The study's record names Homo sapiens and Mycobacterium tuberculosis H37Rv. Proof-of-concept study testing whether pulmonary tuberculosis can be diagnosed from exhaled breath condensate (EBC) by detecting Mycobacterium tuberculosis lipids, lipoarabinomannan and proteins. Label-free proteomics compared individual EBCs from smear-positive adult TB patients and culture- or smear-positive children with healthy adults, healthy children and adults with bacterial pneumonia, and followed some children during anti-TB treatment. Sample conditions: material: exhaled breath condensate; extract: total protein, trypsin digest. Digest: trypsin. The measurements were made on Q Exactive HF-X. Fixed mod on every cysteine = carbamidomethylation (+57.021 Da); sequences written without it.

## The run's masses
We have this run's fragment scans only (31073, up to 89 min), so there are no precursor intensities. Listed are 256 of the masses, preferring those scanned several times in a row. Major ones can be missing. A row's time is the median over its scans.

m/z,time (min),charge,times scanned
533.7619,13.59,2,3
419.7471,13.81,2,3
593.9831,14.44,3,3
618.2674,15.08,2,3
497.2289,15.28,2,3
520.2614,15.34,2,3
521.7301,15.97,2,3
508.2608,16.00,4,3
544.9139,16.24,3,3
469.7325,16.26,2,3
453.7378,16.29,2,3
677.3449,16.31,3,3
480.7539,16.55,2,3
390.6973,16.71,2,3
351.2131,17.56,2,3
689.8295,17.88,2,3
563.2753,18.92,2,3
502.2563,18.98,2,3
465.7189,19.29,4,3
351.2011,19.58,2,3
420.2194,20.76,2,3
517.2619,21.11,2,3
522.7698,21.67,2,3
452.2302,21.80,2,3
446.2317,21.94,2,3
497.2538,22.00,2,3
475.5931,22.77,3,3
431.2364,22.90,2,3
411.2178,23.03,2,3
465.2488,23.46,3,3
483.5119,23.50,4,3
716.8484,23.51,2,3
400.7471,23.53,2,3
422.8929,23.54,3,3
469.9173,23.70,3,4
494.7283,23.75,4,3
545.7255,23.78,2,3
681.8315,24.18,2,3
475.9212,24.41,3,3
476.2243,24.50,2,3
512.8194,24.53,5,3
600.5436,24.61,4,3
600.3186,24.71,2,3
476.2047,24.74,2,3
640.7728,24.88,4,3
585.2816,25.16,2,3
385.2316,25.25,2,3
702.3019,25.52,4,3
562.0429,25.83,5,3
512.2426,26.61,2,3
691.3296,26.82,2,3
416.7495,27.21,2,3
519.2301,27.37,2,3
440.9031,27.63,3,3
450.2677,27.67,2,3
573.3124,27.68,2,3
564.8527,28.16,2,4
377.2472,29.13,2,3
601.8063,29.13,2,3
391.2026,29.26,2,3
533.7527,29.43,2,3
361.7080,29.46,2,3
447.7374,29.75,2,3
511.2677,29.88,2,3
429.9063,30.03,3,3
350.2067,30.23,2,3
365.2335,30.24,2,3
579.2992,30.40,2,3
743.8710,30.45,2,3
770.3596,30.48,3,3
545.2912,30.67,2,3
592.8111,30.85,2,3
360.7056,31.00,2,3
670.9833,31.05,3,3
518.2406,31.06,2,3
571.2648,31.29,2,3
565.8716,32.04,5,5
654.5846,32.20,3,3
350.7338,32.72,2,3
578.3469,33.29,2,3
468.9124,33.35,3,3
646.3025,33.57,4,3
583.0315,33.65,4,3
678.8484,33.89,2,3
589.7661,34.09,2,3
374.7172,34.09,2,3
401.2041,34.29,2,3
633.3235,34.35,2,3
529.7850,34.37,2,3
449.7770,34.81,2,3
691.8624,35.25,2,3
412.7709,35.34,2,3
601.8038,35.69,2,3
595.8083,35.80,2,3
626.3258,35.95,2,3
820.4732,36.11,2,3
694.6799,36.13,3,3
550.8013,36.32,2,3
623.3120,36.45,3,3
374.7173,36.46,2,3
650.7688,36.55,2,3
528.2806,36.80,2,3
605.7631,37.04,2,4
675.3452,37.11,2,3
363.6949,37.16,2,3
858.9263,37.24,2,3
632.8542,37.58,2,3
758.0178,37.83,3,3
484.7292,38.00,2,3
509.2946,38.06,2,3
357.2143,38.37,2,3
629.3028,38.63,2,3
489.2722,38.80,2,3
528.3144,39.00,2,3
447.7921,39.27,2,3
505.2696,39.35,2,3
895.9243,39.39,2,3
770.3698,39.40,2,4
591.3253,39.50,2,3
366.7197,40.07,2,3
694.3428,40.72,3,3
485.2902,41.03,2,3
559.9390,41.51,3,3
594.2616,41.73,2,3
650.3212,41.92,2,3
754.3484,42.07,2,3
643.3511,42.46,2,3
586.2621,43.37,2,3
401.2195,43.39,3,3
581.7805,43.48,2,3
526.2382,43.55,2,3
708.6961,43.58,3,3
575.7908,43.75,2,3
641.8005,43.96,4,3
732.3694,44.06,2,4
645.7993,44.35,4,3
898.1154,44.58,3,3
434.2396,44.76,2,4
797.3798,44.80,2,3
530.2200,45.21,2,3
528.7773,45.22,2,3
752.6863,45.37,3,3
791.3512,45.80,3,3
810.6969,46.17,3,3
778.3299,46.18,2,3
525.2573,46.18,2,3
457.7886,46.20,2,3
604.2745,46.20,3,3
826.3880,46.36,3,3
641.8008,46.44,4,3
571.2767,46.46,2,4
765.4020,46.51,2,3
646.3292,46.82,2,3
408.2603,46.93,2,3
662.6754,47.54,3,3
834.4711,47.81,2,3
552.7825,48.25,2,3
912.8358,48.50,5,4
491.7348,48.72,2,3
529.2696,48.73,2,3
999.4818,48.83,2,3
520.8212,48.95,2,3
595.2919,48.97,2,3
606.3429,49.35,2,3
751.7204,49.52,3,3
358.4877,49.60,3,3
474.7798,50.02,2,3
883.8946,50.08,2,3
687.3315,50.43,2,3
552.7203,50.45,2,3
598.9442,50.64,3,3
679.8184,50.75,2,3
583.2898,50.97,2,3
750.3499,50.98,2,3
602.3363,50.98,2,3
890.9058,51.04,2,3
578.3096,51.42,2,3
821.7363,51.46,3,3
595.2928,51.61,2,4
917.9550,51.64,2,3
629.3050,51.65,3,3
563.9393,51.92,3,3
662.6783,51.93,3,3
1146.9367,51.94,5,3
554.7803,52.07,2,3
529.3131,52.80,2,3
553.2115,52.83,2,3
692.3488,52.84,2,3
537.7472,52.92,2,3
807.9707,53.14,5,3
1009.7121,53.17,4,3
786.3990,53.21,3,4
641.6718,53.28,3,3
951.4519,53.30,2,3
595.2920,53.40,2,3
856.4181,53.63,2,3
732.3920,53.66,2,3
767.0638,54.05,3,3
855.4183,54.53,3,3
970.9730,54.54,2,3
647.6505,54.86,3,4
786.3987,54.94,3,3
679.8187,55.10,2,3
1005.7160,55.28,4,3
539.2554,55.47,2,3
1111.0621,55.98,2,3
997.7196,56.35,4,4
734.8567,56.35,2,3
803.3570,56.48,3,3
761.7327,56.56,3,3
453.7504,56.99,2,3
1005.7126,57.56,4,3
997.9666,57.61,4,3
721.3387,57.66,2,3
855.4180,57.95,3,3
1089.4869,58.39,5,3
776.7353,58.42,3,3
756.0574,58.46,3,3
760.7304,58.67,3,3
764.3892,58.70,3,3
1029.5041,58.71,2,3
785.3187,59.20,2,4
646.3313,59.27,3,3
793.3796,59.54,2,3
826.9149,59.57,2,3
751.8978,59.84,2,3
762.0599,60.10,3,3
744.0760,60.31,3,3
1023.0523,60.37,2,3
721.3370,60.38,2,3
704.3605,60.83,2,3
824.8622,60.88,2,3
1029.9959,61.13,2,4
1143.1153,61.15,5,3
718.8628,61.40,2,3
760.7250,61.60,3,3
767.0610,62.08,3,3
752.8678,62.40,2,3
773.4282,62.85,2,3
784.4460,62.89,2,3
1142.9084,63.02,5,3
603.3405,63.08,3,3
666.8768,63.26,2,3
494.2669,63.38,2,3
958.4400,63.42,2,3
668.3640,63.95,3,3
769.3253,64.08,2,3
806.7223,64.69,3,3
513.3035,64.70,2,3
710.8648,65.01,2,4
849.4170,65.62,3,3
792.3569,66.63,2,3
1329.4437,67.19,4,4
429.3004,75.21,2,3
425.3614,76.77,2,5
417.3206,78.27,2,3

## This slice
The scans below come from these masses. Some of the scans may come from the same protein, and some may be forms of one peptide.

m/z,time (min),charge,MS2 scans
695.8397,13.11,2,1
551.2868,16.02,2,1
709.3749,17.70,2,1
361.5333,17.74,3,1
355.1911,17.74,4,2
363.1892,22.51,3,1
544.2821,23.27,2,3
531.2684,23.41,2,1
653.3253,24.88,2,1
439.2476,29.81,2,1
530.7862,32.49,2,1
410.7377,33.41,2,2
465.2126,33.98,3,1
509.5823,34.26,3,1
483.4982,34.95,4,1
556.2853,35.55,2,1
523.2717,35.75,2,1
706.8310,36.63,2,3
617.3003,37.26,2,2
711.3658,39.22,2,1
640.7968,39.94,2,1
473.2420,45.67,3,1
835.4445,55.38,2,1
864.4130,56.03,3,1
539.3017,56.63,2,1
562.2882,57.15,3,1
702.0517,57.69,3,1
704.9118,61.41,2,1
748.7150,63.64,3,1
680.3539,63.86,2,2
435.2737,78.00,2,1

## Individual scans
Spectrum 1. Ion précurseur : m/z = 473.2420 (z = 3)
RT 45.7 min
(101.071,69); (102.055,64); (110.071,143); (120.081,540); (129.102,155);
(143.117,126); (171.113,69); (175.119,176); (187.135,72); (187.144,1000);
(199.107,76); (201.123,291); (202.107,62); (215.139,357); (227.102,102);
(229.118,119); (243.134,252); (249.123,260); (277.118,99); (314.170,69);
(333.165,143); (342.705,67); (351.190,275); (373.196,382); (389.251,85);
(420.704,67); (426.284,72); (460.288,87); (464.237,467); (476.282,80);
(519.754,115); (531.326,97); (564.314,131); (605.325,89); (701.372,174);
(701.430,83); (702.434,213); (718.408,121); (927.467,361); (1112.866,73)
Peak assignments:
immonium E	102.055
immonium H	110.071
immonium F	120.081
y1	175.119
a2	187.144
int EP-CO	199.107
b2	215.139
int EP	227.102
int EL	243.134
int FE-CO	249.123
int FE	277.118
y5²⁺	351.190
y7²⁺	464.237
y8-H2O²⁺	519.754
y4	564.314
y5	701.372
y7	927.467
Putative peptide: TLFEPEHELFR
Probability: 0.99
Protein: Probable acyl-CoA dehydrogenase FadE20 (fadE20, O33229, Mycobacterium tuberculosis)

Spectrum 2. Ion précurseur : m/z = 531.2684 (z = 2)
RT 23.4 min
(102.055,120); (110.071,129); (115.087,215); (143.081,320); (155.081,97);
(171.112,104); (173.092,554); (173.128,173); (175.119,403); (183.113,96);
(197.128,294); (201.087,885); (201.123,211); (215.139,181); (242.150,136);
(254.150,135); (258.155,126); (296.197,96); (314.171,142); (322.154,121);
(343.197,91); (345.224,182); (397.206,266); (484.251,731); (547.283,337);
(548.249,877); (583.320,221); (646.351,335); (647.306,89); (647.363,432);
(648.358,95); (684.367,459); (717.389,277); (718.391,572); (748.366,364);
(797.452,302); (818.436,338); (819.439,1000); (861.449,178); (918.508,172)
Peak assignments:
immonium E	102.055
a2	173.092
y1	175.119
b2	201.087
y2-CH4SO	258.155
b3	314.171
y2	322.154
b4-H2O	397.206
y4-CH4SO	484.251
y4	548.249
y5-CH4SO	583.320
y6-CH4SO	684.367
y6	748.366
y7-CH4SO	797.452
y7	861.449
Putative peptide: AELTVPEM[Oxidation]R
Probability: 0.99
Protein: Polyketide synthase Pks13 (pks13, I6X8D2, Mycobacterium tuberculosis)

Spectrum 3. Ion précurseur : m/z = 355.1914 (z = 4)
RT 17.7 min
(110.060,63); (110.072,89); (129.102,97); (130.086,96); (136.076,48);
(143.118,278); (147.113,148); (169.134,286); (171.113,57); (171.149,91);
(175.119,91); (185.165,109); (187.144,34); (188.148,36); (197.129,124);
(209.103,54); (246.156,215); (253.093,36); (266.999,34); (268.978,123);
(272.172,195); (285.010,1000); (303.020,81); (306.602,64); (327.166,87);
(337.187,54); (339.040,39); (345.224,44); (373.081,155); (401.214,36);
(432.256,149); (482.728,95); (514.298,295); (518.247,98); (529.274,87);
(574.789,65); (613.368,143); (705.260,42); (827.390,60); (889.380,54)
Peak assignments:
immonium H	110.072
y1-H2O	129.102
y1-NH3	130.086
a2	143.118
y1	147.113
b2	171.113
y8²⁺	482.728
y9²⁺	518.247
y10²⁺	574.789
y7	827.390
Putative peptide: AVVLAHDHDEAIK
Probability: 0.99
Protein: Polyketide synthase Pks13 (pks13, I6X8D2, Mycobacterium tuberculosis)

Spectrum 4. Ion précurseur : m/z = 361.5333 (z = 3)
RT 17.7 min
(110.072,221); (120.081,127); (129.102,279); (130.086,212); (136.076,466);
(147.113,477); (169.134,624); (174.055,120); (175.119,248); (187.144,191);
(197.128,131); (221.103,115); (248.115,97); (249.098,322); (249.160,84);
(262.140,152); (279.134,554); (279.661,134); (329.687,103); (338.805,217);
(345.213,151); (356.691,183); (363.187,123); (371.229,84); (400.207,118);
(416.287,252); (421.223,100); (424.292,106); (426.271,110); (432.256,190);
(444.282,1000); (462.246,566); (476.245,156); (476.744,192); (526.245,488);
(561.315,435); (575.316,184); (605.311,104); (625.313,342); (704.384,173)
Peak assignments:
immonium H	110.072
y1-H2O	129.102
y1-NH3	130.086
y1	147.113
y2	262.140
y3	363.187
y7²⁺	421.223
y8-H2O²⁺	476.245
y8-NH3²⁺	476.744
y5	605.311
y6	704.384
Putative peptide: IQHVELTDK
Probability: 0.99
Protein: ESX-1 secretion-associated protein EspH (espH, O69732, Mycobacterium tuberculosis)

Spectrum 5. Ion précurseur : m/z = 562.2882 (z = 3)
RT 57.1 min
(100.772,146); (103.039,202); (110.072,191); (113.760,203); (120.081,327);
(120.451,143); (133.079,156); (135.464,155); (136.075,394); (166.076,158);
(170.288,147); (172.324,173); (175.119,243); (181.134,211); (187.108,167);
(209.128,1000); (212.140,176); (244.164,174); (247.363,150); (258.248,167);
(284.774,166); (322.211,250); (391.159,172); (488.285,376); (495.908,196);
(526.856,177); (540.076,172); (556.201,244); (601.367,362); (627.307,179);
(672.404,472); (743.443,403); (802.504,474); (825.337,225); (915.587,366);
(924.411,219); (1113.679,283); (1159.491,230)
Peak assignments:
immonium H	110.072
y1	175.119
y4	488.285
b5	556.201
y5	601.367
y6	672.404
y7	743.443
b8-H2O	825.337
b9-H2O	924.411
Putative peptide: HSDDTLSSVAALIAER
Probability: 0.90
Protein: Histidinol-phosphate aminotransferase (hisC, P9WML7, Mycobacterium tuberculosis)

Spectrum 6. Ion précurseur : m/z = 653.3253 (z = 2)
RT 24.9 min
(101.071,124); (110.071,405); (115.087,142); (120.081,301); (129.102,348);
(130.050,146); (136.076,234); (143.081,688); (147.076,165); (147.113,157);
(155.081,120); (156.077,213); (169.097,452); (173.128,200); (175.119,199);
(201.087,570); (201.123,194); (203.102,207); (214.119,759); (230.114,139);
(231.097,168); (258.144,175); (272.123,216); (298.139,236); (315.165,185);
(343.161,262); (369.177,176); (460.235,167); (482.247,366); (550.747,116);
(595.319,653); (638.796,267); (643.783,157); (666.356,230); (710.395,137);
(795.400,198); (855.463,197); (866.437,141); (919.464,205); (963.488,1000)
Peak assignments:
immonium H	110.071
a2	115.087
b2	143.081
y1	156.077
int PA	169.097
int AE	201.087
b3	214.119
int AAE	272.123
int AEP	298.139
a4	315.165
b4	343.161
int AAEP	369.177
y10²⁺	482.247
y6	595.319
y7	666.356
y8	795.400
y9	866.437
y10	963.488
Putative peptide: AAAEPAEAPTLAGH
Probability: 0.99
Protein: Polyketide synthase Pks13 (pks13, I6X8D2, Mycobacterium tuberculosis)

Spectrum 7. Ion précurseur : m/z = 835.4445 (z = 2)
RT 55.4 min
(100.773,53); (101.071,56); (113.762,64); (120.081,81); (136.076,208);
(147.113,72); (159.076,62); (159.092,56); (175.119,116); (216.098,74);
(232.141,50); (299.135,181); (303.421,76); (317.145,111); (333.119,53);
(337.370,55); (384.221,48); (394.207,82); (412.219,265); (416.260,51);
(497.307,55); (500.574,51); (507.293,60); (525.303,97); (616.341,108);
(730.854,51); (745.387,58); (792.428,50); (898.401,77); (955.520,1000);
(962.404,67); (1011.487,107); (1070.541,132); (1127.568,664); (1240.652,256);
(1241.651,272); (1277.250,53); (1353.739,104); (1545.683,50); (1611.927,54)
Peak assignments:
b2	159.076
y1	175.119
b3	216.098
y2	232.141
b4-H2O	299.135
b4	317.145
b5-H2O	412.219
y4	416.260
b6-H2O	525.303
y6	616.341
y7	745.387
y9	955.520
y10	1070.541
y11	1127.568
y12	1240.652
y12 isotope	1241.651
y13	1353.739
Putative peptide: GTGTILGDPIEAEALGR
Probability: 0.99
Protein: Polyketide synthase Pks13 (pks13, I6X8D2, Mycobacterium tuberculosis)

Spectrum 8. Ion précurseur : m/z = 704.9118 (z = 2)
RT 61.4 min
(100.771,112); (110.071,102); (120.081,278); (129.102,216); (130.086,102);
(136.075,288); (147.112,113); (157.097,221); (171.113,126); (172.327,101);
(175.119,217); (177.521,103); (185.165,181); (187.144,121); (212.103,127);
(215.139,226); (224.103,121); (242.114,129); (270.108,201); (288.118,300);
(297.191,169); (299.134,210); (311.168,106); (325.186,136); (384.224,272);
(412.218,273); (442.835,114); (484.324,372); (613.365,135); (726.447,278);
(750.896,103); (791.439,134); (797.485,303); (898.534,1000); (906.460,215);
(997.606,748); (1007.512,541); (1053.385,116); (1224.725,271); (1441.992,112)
Peak assignments:
a2	157.097
int GL	171.113
y1	175.119
int PGG	212.103
b3-H2O	224.103
b3	242.114
b4	299.134
int PGGL	325.186
a5	384.224
b5	412.218
y4	484.324
y5	613.365
y6	726.447
y7	797.485
y8	898.534
y9	997.606
y12	1224.725
Putative peptide: SPGGLVTALEPVLR
Probability: 0.99
Protein: Trehalose-6-phosphate synthase (otsA, P9WN11, Mycobacterium tuberculosis)
Looks chimeric with: ADTLTDEINFLR (2+), giving b3 288.118, y6 791.439, y7 906.460, y8 1007.512

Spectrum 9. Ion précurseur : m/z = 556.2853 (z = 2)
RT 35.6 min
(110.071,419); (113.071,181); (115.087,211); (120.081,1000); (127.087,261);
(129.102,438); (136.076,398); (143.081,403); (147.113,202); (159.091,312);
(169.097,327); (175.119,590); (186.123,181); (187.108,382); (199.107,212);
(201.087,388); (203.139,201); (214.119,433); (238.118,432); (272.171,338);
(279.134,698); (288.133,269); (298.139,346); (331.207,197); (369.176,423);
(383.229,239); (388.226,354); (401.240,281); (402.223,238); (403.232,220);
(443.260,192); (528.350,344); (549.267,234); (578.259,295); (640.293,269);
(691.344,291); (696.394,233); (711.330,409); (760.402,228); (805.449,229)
Compared with scan 6, this peptide measures about 194.08 Da lighter. The peaks in common include scan 6's b2 and b3. Moved by the same mass: scan 6's y6 to 401.240 (y4 here).
Peak assignments:
a2	115.087
b2	143.081
a3	186.123
y2	203.139
b3	214.119
y4-H2O	383.229
y4	401.240
b7	640.293
b8	711.330
Putative peptide: AAAEPAEAPTLA
Probability: 0.80
Protein: Polyketide synthase Pks13 (pks13, I6X8D2, Mycobacterium tuberculosis), if the peptide is right

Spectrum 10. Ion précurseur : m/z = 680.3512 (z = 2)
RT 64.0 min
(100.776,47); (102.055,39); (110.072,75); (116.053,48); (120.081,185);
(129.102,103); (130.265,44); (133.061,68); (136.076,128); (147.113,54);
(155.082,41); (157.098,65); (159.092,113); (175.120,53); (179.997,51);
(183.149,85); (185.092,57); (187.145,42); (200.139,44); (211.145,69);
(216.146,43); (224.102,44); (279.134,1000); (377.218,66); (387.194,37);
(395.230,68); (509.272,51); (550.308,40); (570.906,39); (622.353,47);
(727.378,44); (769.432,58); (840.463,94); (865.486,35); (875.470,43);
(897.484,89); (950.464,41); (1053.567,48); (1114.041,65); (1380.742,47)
Peak assignments:
immonium F	120.081
immonium Y	136.076
int GP	155.082
int PS-CO	157.098
a2	183.149
int PS	185.092
b2	211.145
y2	279.134
b4-H2O	377.218
b4	395.230
int PPSIN	509.272
b6	622.353
b7	769.432
b8	840.463
b9	897.484
Putative peptide: LPPSINFAGPSPY
Probability: 0.99
Protein: Polyketide synthase Pks13 (pks13, I6X8D2, Mycobacterium tuberculosis)

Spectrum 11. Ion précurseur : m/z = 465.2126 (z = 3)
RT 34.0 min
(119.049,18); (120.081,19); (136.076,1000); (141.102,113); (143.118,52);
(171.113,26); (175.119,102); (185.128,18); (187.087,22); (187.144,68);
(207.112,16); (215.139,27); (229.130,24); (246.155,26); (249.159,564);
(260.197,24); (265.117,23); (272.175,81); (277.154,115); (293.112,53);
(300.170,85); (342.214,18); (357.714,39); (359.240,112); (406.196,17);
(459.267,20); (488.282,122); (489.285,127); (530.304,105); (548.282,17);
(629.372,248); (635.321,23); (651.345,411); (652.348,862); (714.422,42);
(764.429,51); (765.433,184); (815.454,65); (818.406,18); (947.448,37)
Peak assignments:
immonium F	120.081
immonium Y	136.076
y1	175.119
y2	272.175
y4	548.282
Putative peptide: YHDDAIMFEPR
Probability: 0.85
Protein: Polyketide synthase Pks13 (pks13, I6X8D2, Mycobacterium tuberculosis)
Looks chimeric with: YLYEIAR (2+), giving y2 246.155, b2 277.154, y3 359.240, y4 488.282, y5 651.345, y6 764.429

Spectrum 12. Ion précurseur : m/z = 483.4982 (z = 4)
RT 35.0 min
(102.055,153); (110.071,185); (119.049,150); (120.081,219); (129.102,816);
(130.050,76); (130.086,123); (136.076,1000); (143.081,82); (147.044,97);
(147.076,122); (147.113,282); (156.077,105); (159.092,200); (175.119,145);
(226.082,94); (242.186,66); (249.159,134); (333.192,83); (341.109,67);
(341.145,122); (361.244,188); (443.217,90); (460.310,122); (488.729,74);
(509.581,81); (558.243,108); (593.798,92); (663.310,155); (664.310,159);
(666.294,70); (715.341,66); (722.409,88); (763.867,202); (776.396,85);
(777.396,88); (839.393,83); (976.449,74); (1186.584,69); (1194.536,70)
Peak assignments:
immonium E	102.055
immonium H	110.071
y1-H2O	129.102
y1-NH3	130.086
immonium Y	136.076
y1	147.113
immonium W	159.092
int IK	242.186
a2	249.159
y2	333.192
int PGGE	341.145
y7²⁺	488.729
y13³⁺	509.581
y9²⁺	593.798
y12²⁺	715.341
y13²⁺	763.867
y6	839.393
y7	976.449
y9	1186.584
Putative peptide: YIKPGGEPIHDVEYWK
Probability: 0.90
Protein: Polyketide synthase Pks13 (pks13, I6X8D2, Mycobacterium tuberculosis)

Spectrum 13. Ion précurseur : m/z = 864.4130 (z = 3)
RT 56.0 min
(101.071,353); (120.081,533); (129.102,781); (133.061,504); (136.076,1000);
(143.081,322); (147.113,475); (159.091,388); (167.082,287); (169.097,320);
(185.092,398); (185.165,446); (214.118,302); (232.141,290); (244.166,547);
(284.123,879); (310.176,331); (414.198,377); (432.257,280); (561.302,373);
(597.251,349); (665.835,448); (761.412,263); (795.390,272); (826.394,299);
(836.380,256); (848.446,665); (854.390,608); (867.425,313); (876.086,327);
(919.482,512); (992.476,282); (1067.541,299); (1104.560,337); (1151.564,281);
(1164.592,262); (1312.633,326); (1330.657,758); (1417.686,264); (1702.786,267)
Peak assignments:
immonium Q	101.071
b2	143.081
immonium W	159.091
b3	214.118
y2	232.141
int PEG	284.123
b5	414.198
y4	432.257
y5	561.302
y13²⁺	665.835
y7	761.412
y8	848.446
y9	919.482
y11	1104.560
y13-H2O	1312.633
y13	1330.657
y14	1417.686
Putative peptide: AAAAELADWM[Oxidation]QSPEGQASSLESIGR
Probability: 0.90
Protein: Polyketide synthase Pks13 (pks13, I6X8D2, Mycobacterium tuberculosis)

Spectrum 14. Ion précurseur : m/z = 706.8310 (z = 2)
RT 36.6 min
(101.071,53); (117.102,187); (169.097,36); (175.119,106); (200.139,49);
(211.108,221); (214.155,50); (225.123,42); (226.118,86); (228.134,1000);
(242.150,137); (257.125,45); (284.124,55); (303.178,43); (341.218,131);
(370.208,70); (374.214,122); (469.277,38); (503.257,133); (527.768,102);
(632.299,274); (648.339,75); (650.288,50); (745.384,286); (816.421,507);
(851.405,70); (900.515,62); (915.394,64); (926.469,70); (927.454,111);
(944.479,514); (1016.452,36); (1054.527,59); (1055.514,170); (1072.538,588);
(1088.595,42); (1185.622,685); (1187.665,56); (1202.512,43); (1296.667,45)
Peak assignments:
y1	175.119
y11²⁺	650.288
y7-CH4SO	851.405
y8	1016.452
y10	1202.512
Putative peptide: LPADTPM[Oxidation]YGFER
Probability: 0.90
Protein: Polyketide synthase Pks13 (pks13, I6X8D2, Mycobacterium tuberculosis)
Looks chimeric with: VQIQQAIEEAQR (2+), giving b2 228.134, y2 303.178, b3 341.218, y3 374.214, b4 469.277, y4 503.257, y5 632.299, y6 745.384, y7 816.421, y8 944.479, y9 1072.538, y10 1185.622

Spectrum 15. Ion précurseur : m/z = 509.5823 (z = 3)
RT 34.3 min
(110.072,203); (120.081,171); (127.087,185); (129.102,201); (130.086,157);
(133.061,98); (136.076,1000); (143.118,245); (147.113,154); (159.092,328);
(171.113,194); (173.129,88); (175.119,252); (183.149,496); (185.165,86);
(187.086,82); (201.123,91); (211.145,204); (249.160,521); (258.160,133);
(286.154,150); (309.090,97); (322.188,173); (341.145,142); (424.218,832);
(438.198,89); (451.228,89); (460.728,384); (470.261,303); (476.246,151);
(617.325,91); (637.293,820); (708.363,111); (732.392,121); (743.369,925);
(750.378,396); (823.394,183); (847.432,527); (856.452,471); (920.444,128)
Peak assignments:
immonium H	110.072
a2	127.087
y1-H2O	129.102
y1-NH3	130.086
immonium Y	136.076
y1	147.113
immonium W	159.092
b4	341.145
b5	438.198
Putative peptide: PGGEPIHDVEYWK
Probability: 0.45
Protein: Polyketide synthase Pks13 (pks13, I6X8D2, Mycobacterium tuberculosis), if the peptide is right

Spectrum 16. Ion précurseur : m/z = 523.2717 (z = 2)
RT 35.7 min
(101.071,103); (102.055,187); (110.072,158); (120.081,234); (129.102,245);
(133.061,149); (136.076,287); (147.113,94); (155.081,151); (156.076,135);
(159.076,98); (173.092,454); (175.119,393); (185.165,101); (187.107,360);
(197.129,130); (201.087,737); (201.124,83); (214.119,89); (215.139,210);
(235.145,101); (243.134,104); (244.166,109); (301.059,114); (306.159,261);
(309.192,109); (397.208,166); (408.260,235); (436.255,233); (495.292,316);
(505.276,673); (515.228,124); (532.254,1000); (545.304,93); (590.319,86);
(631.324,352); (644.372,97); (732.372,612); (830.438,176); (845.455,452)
Relative to scan 2, this peptide measures about 15.99 Da lighter. Shared peaks include that scan's b2 and y1. Moved by the same mass: that scan's y2 to 306.159, y4 to 532.254, y6 to 732.372, y7 to 845.455.
Peak assignments:
immonium E	102.055
a2	173.092
y1	175.119
int VP	197.129
b2	201.087
int TV	201.124
int LT	215.139
int EL	243.134
y2	306.159
b4-H2O	397.208
y4-NH3	515.228
y4	532.254
y5	631.324
y6	732.372
y7	845.455
Putative peptide: AELTVPEMR
Probability: 0.99
Protein: Polyketide synthase Pks13 (pks13, I6X8D2, Mycobacterium tuberculosis)

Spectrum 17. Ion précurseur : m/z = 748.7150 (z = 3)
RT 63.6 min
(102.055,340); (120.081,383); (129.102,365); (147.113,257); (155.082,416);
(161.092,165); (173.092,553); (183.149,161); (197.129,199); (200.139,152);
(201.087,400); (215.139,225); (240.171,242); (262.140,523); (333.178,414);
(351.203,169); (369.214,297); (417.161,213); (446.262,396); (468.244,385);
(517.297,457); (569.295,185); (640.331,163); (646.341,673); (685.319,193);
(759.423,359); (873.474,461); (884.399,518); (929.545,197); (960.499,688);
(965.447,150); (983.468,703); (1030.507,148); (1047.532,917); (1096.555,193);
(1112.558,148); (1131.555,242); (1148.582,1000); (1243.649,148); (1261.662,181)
Peak assignments:
immonium E	102.055
y1-H2O	129.102
y1	147.113
int GP	155.082
a2	173.092
int IT-H2O	197.129
b2	201.087
int IT	215.139
y2	262.140
y3	333.178
int GPIT	369.214
int TAED	417.161
y4	446.262
b5	468.244
y5	517.297
b6	569.295
b7	640.331
y6	646.341
y7	759.423
y8	873.474
b9	884.399
y9	960.499
b10-H2O	965.447
b10	983.468
y10-NH3	1030.507
y10	1047.532
b11	1096.555
y11-NH3	1131.555
y11	1148.582
y12-H2O	1243.649
y12	1261.662
Putative peptide: AEGPITAEDVLTSSNIEALADK
Probability: 0.99
Protein: Polyketide synthase Pks13 (pks13, I6X8D2, Mycobacterium tuberculosis)

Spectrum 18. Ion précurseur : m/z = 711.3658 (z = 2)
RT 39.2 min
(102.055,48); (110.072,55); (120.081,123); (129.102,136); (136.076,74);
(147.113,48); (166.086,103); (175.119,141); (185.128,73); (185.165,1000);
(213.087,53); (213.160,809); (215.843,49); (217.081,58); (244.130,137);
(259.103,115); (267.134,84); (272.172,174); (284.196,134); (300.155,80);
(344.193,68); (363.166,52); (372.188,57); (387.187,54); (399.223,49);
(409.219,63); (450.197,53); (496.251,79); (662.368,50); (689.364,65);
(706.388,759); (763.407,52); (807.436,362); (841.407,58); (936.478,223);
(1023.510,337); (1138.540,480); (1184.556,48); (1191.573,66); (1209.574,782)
Peak assignments:
immonium E	102.055
immonium Y	136.076
y1	175.119
int LA	185.128
a2	185.165
b2	213.160
int SE	217.081
b3	284.196
int LAD	300.155
int LADS	387.187
b4	399.223
y3	409.219
y4	496.251
y6-NH3	689.364
y6	706.388
y7	807.436
y8	936.478
y9	1023.510
y10	1138.540
y11-H2O	1191.573
y11	1209.574
Putative peptide: VLADSETPLSAYR
Probability: 0.99
Protein: Anthranilate synthase component 1 (trpE, P9WFX3, Mycobacterium tuberculosis)

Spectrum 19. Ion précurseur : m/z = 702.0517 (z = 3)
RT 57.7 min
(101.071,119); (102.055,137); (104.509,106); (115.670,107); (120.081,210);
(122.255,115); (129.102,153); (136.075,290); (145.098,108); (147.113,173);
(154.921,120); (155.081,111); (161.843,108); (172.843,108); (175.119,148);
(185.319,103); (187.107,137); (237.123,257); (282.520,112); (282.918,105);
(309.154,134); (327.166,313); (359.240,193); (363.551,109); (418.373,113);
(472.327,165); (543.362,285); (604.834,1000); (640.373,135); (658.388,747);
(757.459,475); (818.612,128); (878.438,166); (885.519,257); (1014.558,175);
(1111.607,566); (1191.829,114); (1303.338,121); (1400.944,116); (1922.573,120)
Peak assignments:
immonium Q	101.071
immonium E	102.055
int GP	155.081
y1	175.119
int GGPP	309.154
int PTQ	327.166
y3	359.240
y4	472.327
y5	543.362
y11²⁺	604.834
y6-H2O	640.373
y6	658.388
y7	757.459
y8	885.519
y9	1014.558
y10	1111.607
Putative peptide: AAPTQTVIGGPPEQVDAILAR
Probability: 0.99
Protein: Polyketide synthase Pks13 (pks13, I6X8D2, Mycobacterium tuberculosis)

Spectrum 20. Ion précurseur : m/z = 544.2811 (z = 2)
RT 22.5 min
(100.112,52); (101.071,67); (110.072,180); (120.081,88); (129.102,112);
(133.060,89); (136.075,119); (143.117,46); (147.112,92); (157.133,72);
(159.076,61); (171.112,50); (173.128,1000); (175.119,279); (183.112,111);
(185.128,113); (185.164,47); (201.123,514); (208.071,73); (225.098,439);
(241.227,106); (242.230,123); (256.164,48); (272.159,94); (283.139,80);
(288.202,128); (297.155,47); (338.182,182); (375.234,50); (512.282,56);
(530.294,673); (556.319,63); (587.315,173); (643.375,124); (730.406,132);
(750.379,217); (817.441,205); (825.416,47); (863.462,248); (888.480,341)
Peak assignments:
immonium H	110.072
immonium Y	136.075
y1	175.119
b2	225.098
y2	288.202
b3	338.182
y3	375.234
y5	587.315
y6	750.379
y7	863.462
Putative peptide: SHLYPDSLR
Probability: 0.99
Protein: Polyketide synthase-like Pks10 (pks10, P9WPF5, Mycobacterium tuberculosis)

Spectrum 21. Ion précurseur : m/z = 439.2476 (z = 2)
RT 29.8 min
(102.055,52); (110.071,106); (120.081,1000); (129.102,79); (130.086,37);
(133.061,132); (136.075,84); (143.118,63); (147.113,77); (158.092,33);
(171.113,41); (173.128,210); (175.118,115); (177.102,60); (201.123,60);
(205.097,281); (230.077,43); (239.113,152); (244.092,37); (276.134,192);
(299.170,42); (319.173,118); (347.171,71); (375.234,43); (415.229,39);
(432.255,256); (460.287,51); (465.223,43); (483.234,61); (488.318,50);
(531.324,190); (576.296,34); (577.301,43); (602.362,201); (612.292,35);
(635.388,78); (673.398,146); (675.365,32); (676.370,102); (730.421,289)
Peak assignments:
immonium F	120.081
int AV-CO	143.118
y1-NH3	158.092
int AV	171.113
y1	175.118
a2	177.102
b2	205.097
b3	276.134
int GAAV	299.170
y3	319.173
b4	347.171
y4-NH3	415.229
y4	432.255
y5	531.324
y6	602.362
y7	673.398
y8	730.421
Putative peptide: FGAAVLGSR
Probability: 0.99
Protein: Trehalose-6-phosphate synthase (otsA, P9WN11, Mycobacterium tuberculosis)

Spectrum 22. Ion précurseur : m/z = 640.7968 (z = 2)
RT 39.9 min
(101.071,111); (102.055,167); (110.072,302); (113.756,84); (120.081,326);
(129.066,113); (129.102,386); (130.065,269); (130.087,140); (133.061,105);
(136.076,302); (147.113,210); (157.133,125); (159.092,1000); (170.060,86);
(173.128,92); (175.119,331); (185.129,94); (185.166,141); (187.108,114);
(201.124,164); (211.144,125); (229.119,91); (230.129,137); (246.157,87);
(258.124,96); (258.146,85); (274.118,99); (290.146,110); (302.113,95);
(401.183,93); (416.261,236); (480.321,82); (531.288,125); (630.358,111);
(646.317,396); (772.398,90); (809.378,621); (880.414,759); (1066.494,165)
Peak assignments:
immonium Y	136.076
immonium W	159.092
y1	175.119
a2	187.108
int WA-CO	230.129
y2	246.157
int WA	258.124
int DW-CO	274.118
int DW	302.113
b3	401.183
y4	416.261
y5	531.288
y6	646.317
y7	809.378
y8	880.414
y9	1066.494
Putative peptide: VDWAYDDAVAR
Probability: 0.99
Protein: Anthranilate synthase component 1 (trpE, P9WFX3, Mycobacterium tuberculosis)

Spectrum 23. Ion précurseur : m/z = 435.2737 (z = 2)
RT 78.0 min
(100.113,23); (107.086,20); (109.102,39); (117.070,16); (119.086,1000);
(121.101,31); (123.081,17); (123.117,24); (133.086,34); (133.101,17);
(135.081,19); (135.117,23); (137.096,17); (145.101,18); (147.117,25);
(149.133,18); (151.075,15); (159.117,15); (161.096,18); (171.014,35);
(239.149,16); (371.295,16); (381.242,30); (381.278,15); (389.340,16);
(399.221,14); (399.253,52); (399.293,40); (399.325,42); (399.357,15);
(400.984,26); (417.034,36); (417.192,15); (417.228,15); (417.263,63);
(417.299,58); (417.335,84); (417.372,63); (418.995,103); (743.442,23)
Peak assignments: nothing assigned
Putative peptide: none found

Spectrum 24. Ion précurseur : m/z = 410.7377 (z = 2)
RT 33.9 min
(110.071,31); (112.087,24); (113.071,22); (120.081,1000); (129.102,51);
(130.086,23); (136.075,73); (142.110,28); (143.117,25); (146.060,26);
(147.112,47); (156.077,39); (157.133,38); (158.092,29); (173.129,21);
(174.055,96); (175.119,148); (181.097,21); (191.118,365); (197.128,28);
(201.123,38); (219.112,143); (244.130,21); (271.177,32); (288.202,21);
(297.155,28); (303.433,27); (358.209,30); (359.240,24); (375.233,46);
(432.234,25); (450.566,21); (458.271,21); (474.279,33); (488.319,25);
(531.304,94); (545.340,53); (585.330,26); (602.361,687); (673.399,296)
Peak assignments:
immonium R-NH3	112.087
immonium F	120.081
y1-NH3	158.092
int LS-CO	173.129
y1	175.119
a2	191.118
int LS	201.123
b2	219.112
y2-NH3	271.177
y2	288.202
y3-NH3	358.209
y3	375.233
y4	488.319
y5	545.340
y6-NH3	585.330
y6	602.361
y7	673.399
Putative peptide: FAGGLSLR
Probability: 0.99
Protein: Polyketide synthase Pks13 (pks13, I6X8D2, Mycobacterium tuberculosis)

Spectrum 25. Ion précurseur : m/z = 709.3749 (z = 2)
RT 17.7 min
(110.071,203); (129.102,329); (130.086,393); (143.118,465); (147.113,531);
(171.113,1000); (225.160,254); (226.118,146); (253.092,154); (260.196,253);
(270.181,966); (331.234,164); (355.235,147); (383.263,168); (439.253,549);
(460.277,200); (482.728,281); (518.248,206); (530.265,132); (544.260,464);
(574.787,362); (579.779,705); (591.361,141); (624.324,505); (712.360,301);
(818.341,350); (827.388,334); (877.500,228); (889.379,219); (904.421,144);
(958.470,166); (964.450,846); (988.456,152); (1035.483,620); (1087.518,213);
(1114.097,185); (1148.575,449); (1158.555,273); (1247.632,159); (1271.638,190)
Same neutral mass as scan 3, in a different charge state and at about the same time. Shared peaks include that scan's b2, y1, y7, y8²⁺, y9²⁺ and y10²⁺.
Peak assignments:
immonium H	110.071
y1-H2O	129.102
y1-NH3	130.086
a2	143.118
y1	147.113
b2	171.113
int HD	253.092
y2	260.196
b3	270.181
y3	331.234
b4	383.263
y4	460.277
y8²⁺	482.728
y9²⁺	518.248
b10²⁺	544.260
y10²⁺	574.787
b11²⁺	579.779
b6	591.361
y11²⁺	624.324
y6	712.360
y7	827.388
b9	958.470
y8	964.450
y9	1035.483
b10	1087.518
y10	1148.575
b11	1158.555
y11	1247.632
b12	1271.638
Putative peptide: AVVLAHDHDEAIK
Probability: 0.99
Protein: Polyketide synthase Pks13 (pks13, I6X8D2, Mycobacterium tuberculosis)

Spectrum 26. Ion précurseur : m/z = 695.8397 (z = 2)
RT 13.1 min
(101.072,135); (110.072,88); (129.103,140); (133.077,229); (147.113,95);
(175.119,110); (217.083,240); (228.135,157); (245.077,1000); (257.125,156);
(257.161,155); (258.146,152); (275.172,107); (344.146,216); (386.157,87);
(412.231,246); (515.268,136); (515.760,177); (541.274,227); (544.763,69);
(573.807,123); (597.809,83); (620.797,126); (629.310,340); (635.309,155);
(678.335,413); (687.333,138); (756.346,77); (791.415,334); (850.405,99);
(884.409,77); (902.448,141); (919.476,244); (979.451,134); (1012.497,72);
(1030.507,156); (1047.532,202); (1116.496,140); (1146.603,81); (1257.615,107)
Peak assignments:
immonium Q	101.072
immonium H	110.072
y1-H2O	129.103
y1	147.113
a2	217.083
int VQ	228.135
b2	245.077
int QQ	257.125
y2-H2O	257.161
y2-NH3	258.146
y2	275.172
b3	344.146
y3	412.231
y8-H2O²⁺	515.268
y8-NH3²⁺	515.760
y4	541.274
y9²⁺	573.807
y5	678.335
parent-NH3²⁺	687.333
y6	791.415
b7	850.405
y7-NH3	902.448
y7	919.476
b8	979.451
y8-NH3	1030.507
y8	1047.532
y9	1146.603
Putative peptide: DEVQQLHEHQK
Probability: 0.99
Protein: Polyketide synthase Pks13 (pks13, I6X8D2, Mycobacterium tuberculosis)

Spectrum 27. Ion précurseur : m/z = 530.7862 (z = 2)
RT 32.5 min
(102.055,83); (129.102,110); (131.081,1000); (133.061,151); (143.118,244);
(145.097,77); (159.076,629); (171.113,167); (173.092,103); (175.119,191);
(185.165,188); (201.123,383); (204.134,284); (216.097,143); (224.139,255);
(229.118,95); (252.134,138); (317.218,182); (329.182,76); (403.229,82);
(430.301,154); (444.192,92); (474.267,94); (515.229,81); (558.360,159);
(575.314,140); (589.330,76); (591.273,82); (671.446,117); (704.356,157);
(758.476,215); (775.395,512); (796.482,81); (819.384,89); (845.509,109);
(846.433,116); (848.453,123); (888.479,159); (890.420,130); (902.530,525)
Peak assignments:
immonium E	102.055
a2	145.097
b2	173.092
y1	175.119
y5	589.330
y7	775.395
y8	888.479
Putative peptide: ATIGEDVLSR
Probability: 0.90
Protein: Uncharacterized protein (Rv0307c, O07234, Mycobacterium tuberculosis)
Looks chimeric with: SAGSSIQLLGK (2+), giving b2 159.076, y2 204.134, b3 216.097, y3 317.218, y4 430.301, y5 558.360, y6 671.446, y7 758.476, y8 845.509, y9 902.530

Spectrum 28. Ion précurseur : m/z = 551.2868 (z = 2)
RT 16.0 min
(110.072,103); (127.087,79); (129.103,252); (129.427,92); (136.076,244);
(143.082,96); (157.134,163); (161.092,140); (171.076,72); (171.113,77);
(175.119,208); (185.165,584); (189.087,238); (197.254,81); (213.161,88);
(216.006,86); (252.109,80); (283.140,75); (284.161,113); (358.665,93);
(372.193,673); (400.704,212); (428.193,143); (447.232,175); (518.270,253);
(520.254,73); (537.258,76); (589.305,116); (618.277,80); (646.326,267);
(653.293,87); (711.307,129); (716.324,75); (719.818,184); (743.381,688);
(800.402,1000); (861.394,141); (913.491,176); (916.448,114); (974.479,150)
Peak assignments:
int AA	143.082
a2	161.092
b2-H2O	171.076
int IG	171.113
y1	175.119
b2	189.087
int GPGA	283.140
b3-H2O	284.161
y8²⁺	372.193
y9²⁺	400.704
y4	447.232
y5	518.270
y6	589.305
y7	646.326
y8	743.381
y9	800.402
y10	913.491
Putative peptide: TSIGPGAASGQR
Probability: 0.99
Protein: NADH-quinone oxidoreductase subunit A (nuoA, P9WIW7, Mycobacterium tuberculosis)

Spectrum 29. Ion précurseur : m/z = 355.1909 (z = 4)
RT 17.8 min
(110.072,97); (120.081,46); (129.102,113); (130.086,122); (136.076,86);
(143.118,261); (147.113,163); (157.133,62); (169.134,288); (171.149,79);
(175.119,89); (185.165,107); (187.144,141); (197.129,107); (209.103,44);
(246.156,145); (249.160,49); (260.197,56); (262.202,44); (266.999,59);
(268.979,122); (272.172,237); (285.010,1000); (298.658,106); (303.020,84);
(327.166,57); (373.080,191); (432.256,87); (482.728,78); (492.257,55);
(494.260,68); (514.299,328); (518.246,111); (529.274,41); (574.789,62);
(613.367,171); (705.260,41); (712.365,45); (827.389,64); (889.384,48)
Same neutral mass as scan 25, in a different charge state and at about the same time. Shared peaks include that scan's y1, y2, y6, y7, y8²⁺, y9²⁺ and y10²⁺.
Peak assignments:
immonium H	110.072
y1-H2O	129.102
y1-NH3	130.086
a2	143.118
y1	147.113
y2	260.197
y8²⁺	482.728
y9²⁺	518.246
y10²⁺	574.789
y6	712.365
y7	827.389
Putative peptide: AVVLAHDHDEAIK
Probability: 0.99
Protein: Polyketide synthase Pks13 (pks13, I6X8D2, Mycobacterium tuberculosis)

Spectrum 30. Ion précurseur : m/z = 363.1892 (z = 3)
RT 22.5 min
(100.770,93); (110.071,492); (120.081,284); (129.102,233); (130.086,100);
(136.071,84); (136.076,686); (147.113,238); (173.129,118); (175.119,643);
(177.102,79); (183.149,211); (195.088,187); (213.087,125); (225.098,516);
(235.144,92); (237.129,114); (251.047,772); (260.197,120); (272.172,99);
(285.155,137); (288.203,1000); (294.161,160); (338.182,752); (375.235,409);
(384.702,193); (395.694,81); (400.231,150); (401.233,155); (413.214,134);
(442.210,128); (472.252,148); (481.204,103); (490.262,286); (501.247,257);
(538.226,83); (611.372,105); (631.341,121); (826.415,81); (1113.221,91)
Same neutral mass as scan 20, at another charge and at about the same time. Recurring here: scan 20's b2, b3, y1, y2 and y3.
Peak assignments:
immonium H	110.071
immonium Y	136.076
y1	175.119
int PD	213.087
b2	225.098
y5-H2O²⁺	285.155
y2	288.203
y5²⁺	294.161
b3	338.182
y3	375.235
y4-H2O	472.252
y4	490.262
b4	501.247
Putative peptide: SHLYPDSLR
Probability: 0.99
Protein: Polyketide synthase-like Pks10 (pks10, P9WPF5, Mycobacterium tuberculosis)

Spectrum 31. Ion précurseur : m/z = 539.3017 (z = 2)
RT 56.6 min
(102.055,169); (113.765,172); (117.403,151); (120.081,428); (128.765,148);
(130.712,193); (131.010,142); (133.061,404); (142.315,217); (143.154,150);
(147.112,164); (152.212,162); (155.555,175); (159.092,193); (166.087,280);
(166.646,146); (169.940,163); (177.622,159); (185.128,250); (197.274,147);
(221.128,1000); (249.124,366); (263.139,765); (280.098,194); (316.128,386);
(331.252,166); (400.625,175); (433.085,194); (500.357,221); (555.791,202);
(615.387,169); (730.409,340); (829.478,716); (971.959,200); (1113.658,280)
Peak assignments:
immonium F	120.081
a2	221.128
b2	249.124
y4	500.357
y5	615.387
y6	730.409
y7	829.478
Putative peptide: TFVDDLLVR
Probability: 0.85
Protein: Putative monooxygenase Rv1533 (Rv1533, O06179, Mycobacterium tuberculosis)

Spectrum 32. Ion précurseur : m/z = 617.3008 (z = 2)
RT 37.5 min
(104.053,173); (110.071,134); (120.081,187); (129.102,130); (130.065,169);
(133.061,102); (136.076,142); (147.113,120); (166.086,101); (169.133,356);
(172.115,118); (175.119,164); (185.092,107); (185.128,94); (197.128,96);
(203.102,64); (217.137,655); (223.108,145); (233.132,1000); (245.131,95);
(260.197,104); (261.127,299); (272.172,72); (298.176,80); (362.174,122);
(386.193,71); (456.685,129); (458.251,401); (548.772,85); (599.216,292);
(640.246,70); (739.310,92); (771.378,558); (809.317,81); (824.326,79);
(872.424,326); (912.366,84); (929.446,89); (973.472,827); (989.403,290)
Peak assignments:
immonium M	104.053
y1	175.119
int TT-H2O	185.092
b2-CH4SO	197.128
int TT	203.102
a2	233.132
b2	261.127
y2	272.172
b3-CH4SO	298.176
b3	362.174
y6²⁺	386.193
y3	458.251
y6	771.378
y7	872.424
y8	973.472
Putative peptide: M[Oxidation]ITTPTDWPR
Probability: 0.99
Protein: Polyketide synthase Pks13 (pks13, I6X8D2, Mycobacterium tuberculosis)

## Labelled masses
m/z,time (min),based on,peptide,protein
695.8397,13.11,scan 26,DEVQQLHEHQK,pks13
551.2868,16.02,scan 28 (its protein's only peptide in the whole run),TSIGPGAASGQR,nuoA (rests on one peptide)
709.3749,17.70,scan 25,AVVLAHDHDEAIK,pks13
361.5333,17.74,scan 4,IQHVELTDK,espH
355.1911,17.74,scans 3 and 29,AVVLAHDHDEAIK,pks13
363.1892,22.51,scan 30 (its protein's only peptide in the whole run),SHLYPDSLR,pks10 (rests on one peptide)
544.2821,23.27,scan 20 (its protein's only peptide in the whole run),SHLYPDSLR,pks10 (rests on one peptide)
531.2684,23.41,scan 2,AELTVPEM[Oxidation]R,pks13
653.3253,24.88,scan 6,AAAEPAEAPTLAGH,pks13
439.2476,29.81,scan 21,FGAAVLGSR,otsA
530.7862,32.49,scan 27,ATIGEDVLSR,Uncharacterized protein (O07234)
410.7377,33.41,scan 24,FAGGLSLR,pks13
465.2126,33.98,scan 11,YHDDAIMFEPR,pks13
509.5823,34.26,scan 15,PGGEPIHDVEYWK (only a guess),"pks13, if the peptide is right"
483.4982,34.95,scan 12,YIKPGGEPIHDVEYWK,pks13
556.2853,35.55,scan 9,AAAEPAEAPTLA (uncertain),"pks13, if the peptide is right"
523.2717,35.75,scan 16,AELTVPEMR,pks13
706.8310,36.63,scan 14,LPADTPM[Oxidation]YGFER,pks13
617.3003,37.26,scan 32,M[Oxidation]ITTPTDWPR,pks13
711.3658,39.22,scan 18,VLADSETPLSAYR,trpE
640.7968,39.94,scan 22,VDWAYDDAVAR,trpE
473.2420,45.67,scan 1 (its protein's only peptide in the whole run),TLFEPEHELFR,fadE20 (rests on one peptide)
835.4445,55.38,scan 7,GTGTILGDPIEAEALGR,pks13
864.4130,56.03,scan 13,AAAAELADWM[Oxidation]QSPEGQASSLESIGR,pks13
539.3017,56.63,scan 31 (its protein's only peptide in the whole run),TFVDDLLVR,Rv1533 (rests on one peptide)
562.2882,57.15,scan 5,HSDDTLSSVAALIAER,hisC
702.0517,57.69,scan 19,AAPTQTVIGGPPEQVDAILAR,pks13
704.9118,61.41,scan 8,SPGGLVTALEPVLR,otsA
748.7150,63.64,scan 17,AEGPITAEDVLTSSNIEALADK,pks13
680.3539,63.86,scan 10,LPPSINFAGPSPY,pks13
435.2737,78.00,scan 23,unlabelled,-

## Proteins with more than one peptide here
- Scans 2, 3, 6, 7, 10, 11, 12, 13, 14, 16, 17, 19, 24, 25, 26, 29 and 32: 14 peptides of Polyketide synthase Pks13 (pks13, I6X8D2, Mycobacterium tuberculosis). These scans cover residues 16-24, 424-440, 485-497, 507-516, 560-573, 639-663, 675-687, 810-817, 871-891, 945-960, 1310-1320, 1421-1442, 1491-1502 and 1663-1673 of its 1733 residues. Scans 9 and 15 may belong here too.
- Scans 8 and 21: 2 peptides of Trehalose-6-phosphate synthase (otsA, P9WN11, Mycobacterium tuberculosis). These scans cover residues 46-59 and 248-256 of its 500 residues.
- Scans 18 and 22: 2 peptides of Anthranilate synthase component 1 (trpE, P9WFX3, Mycobacterium tuberculosis). These scans cover residues 30-42 and 191-201 of its 516 residues.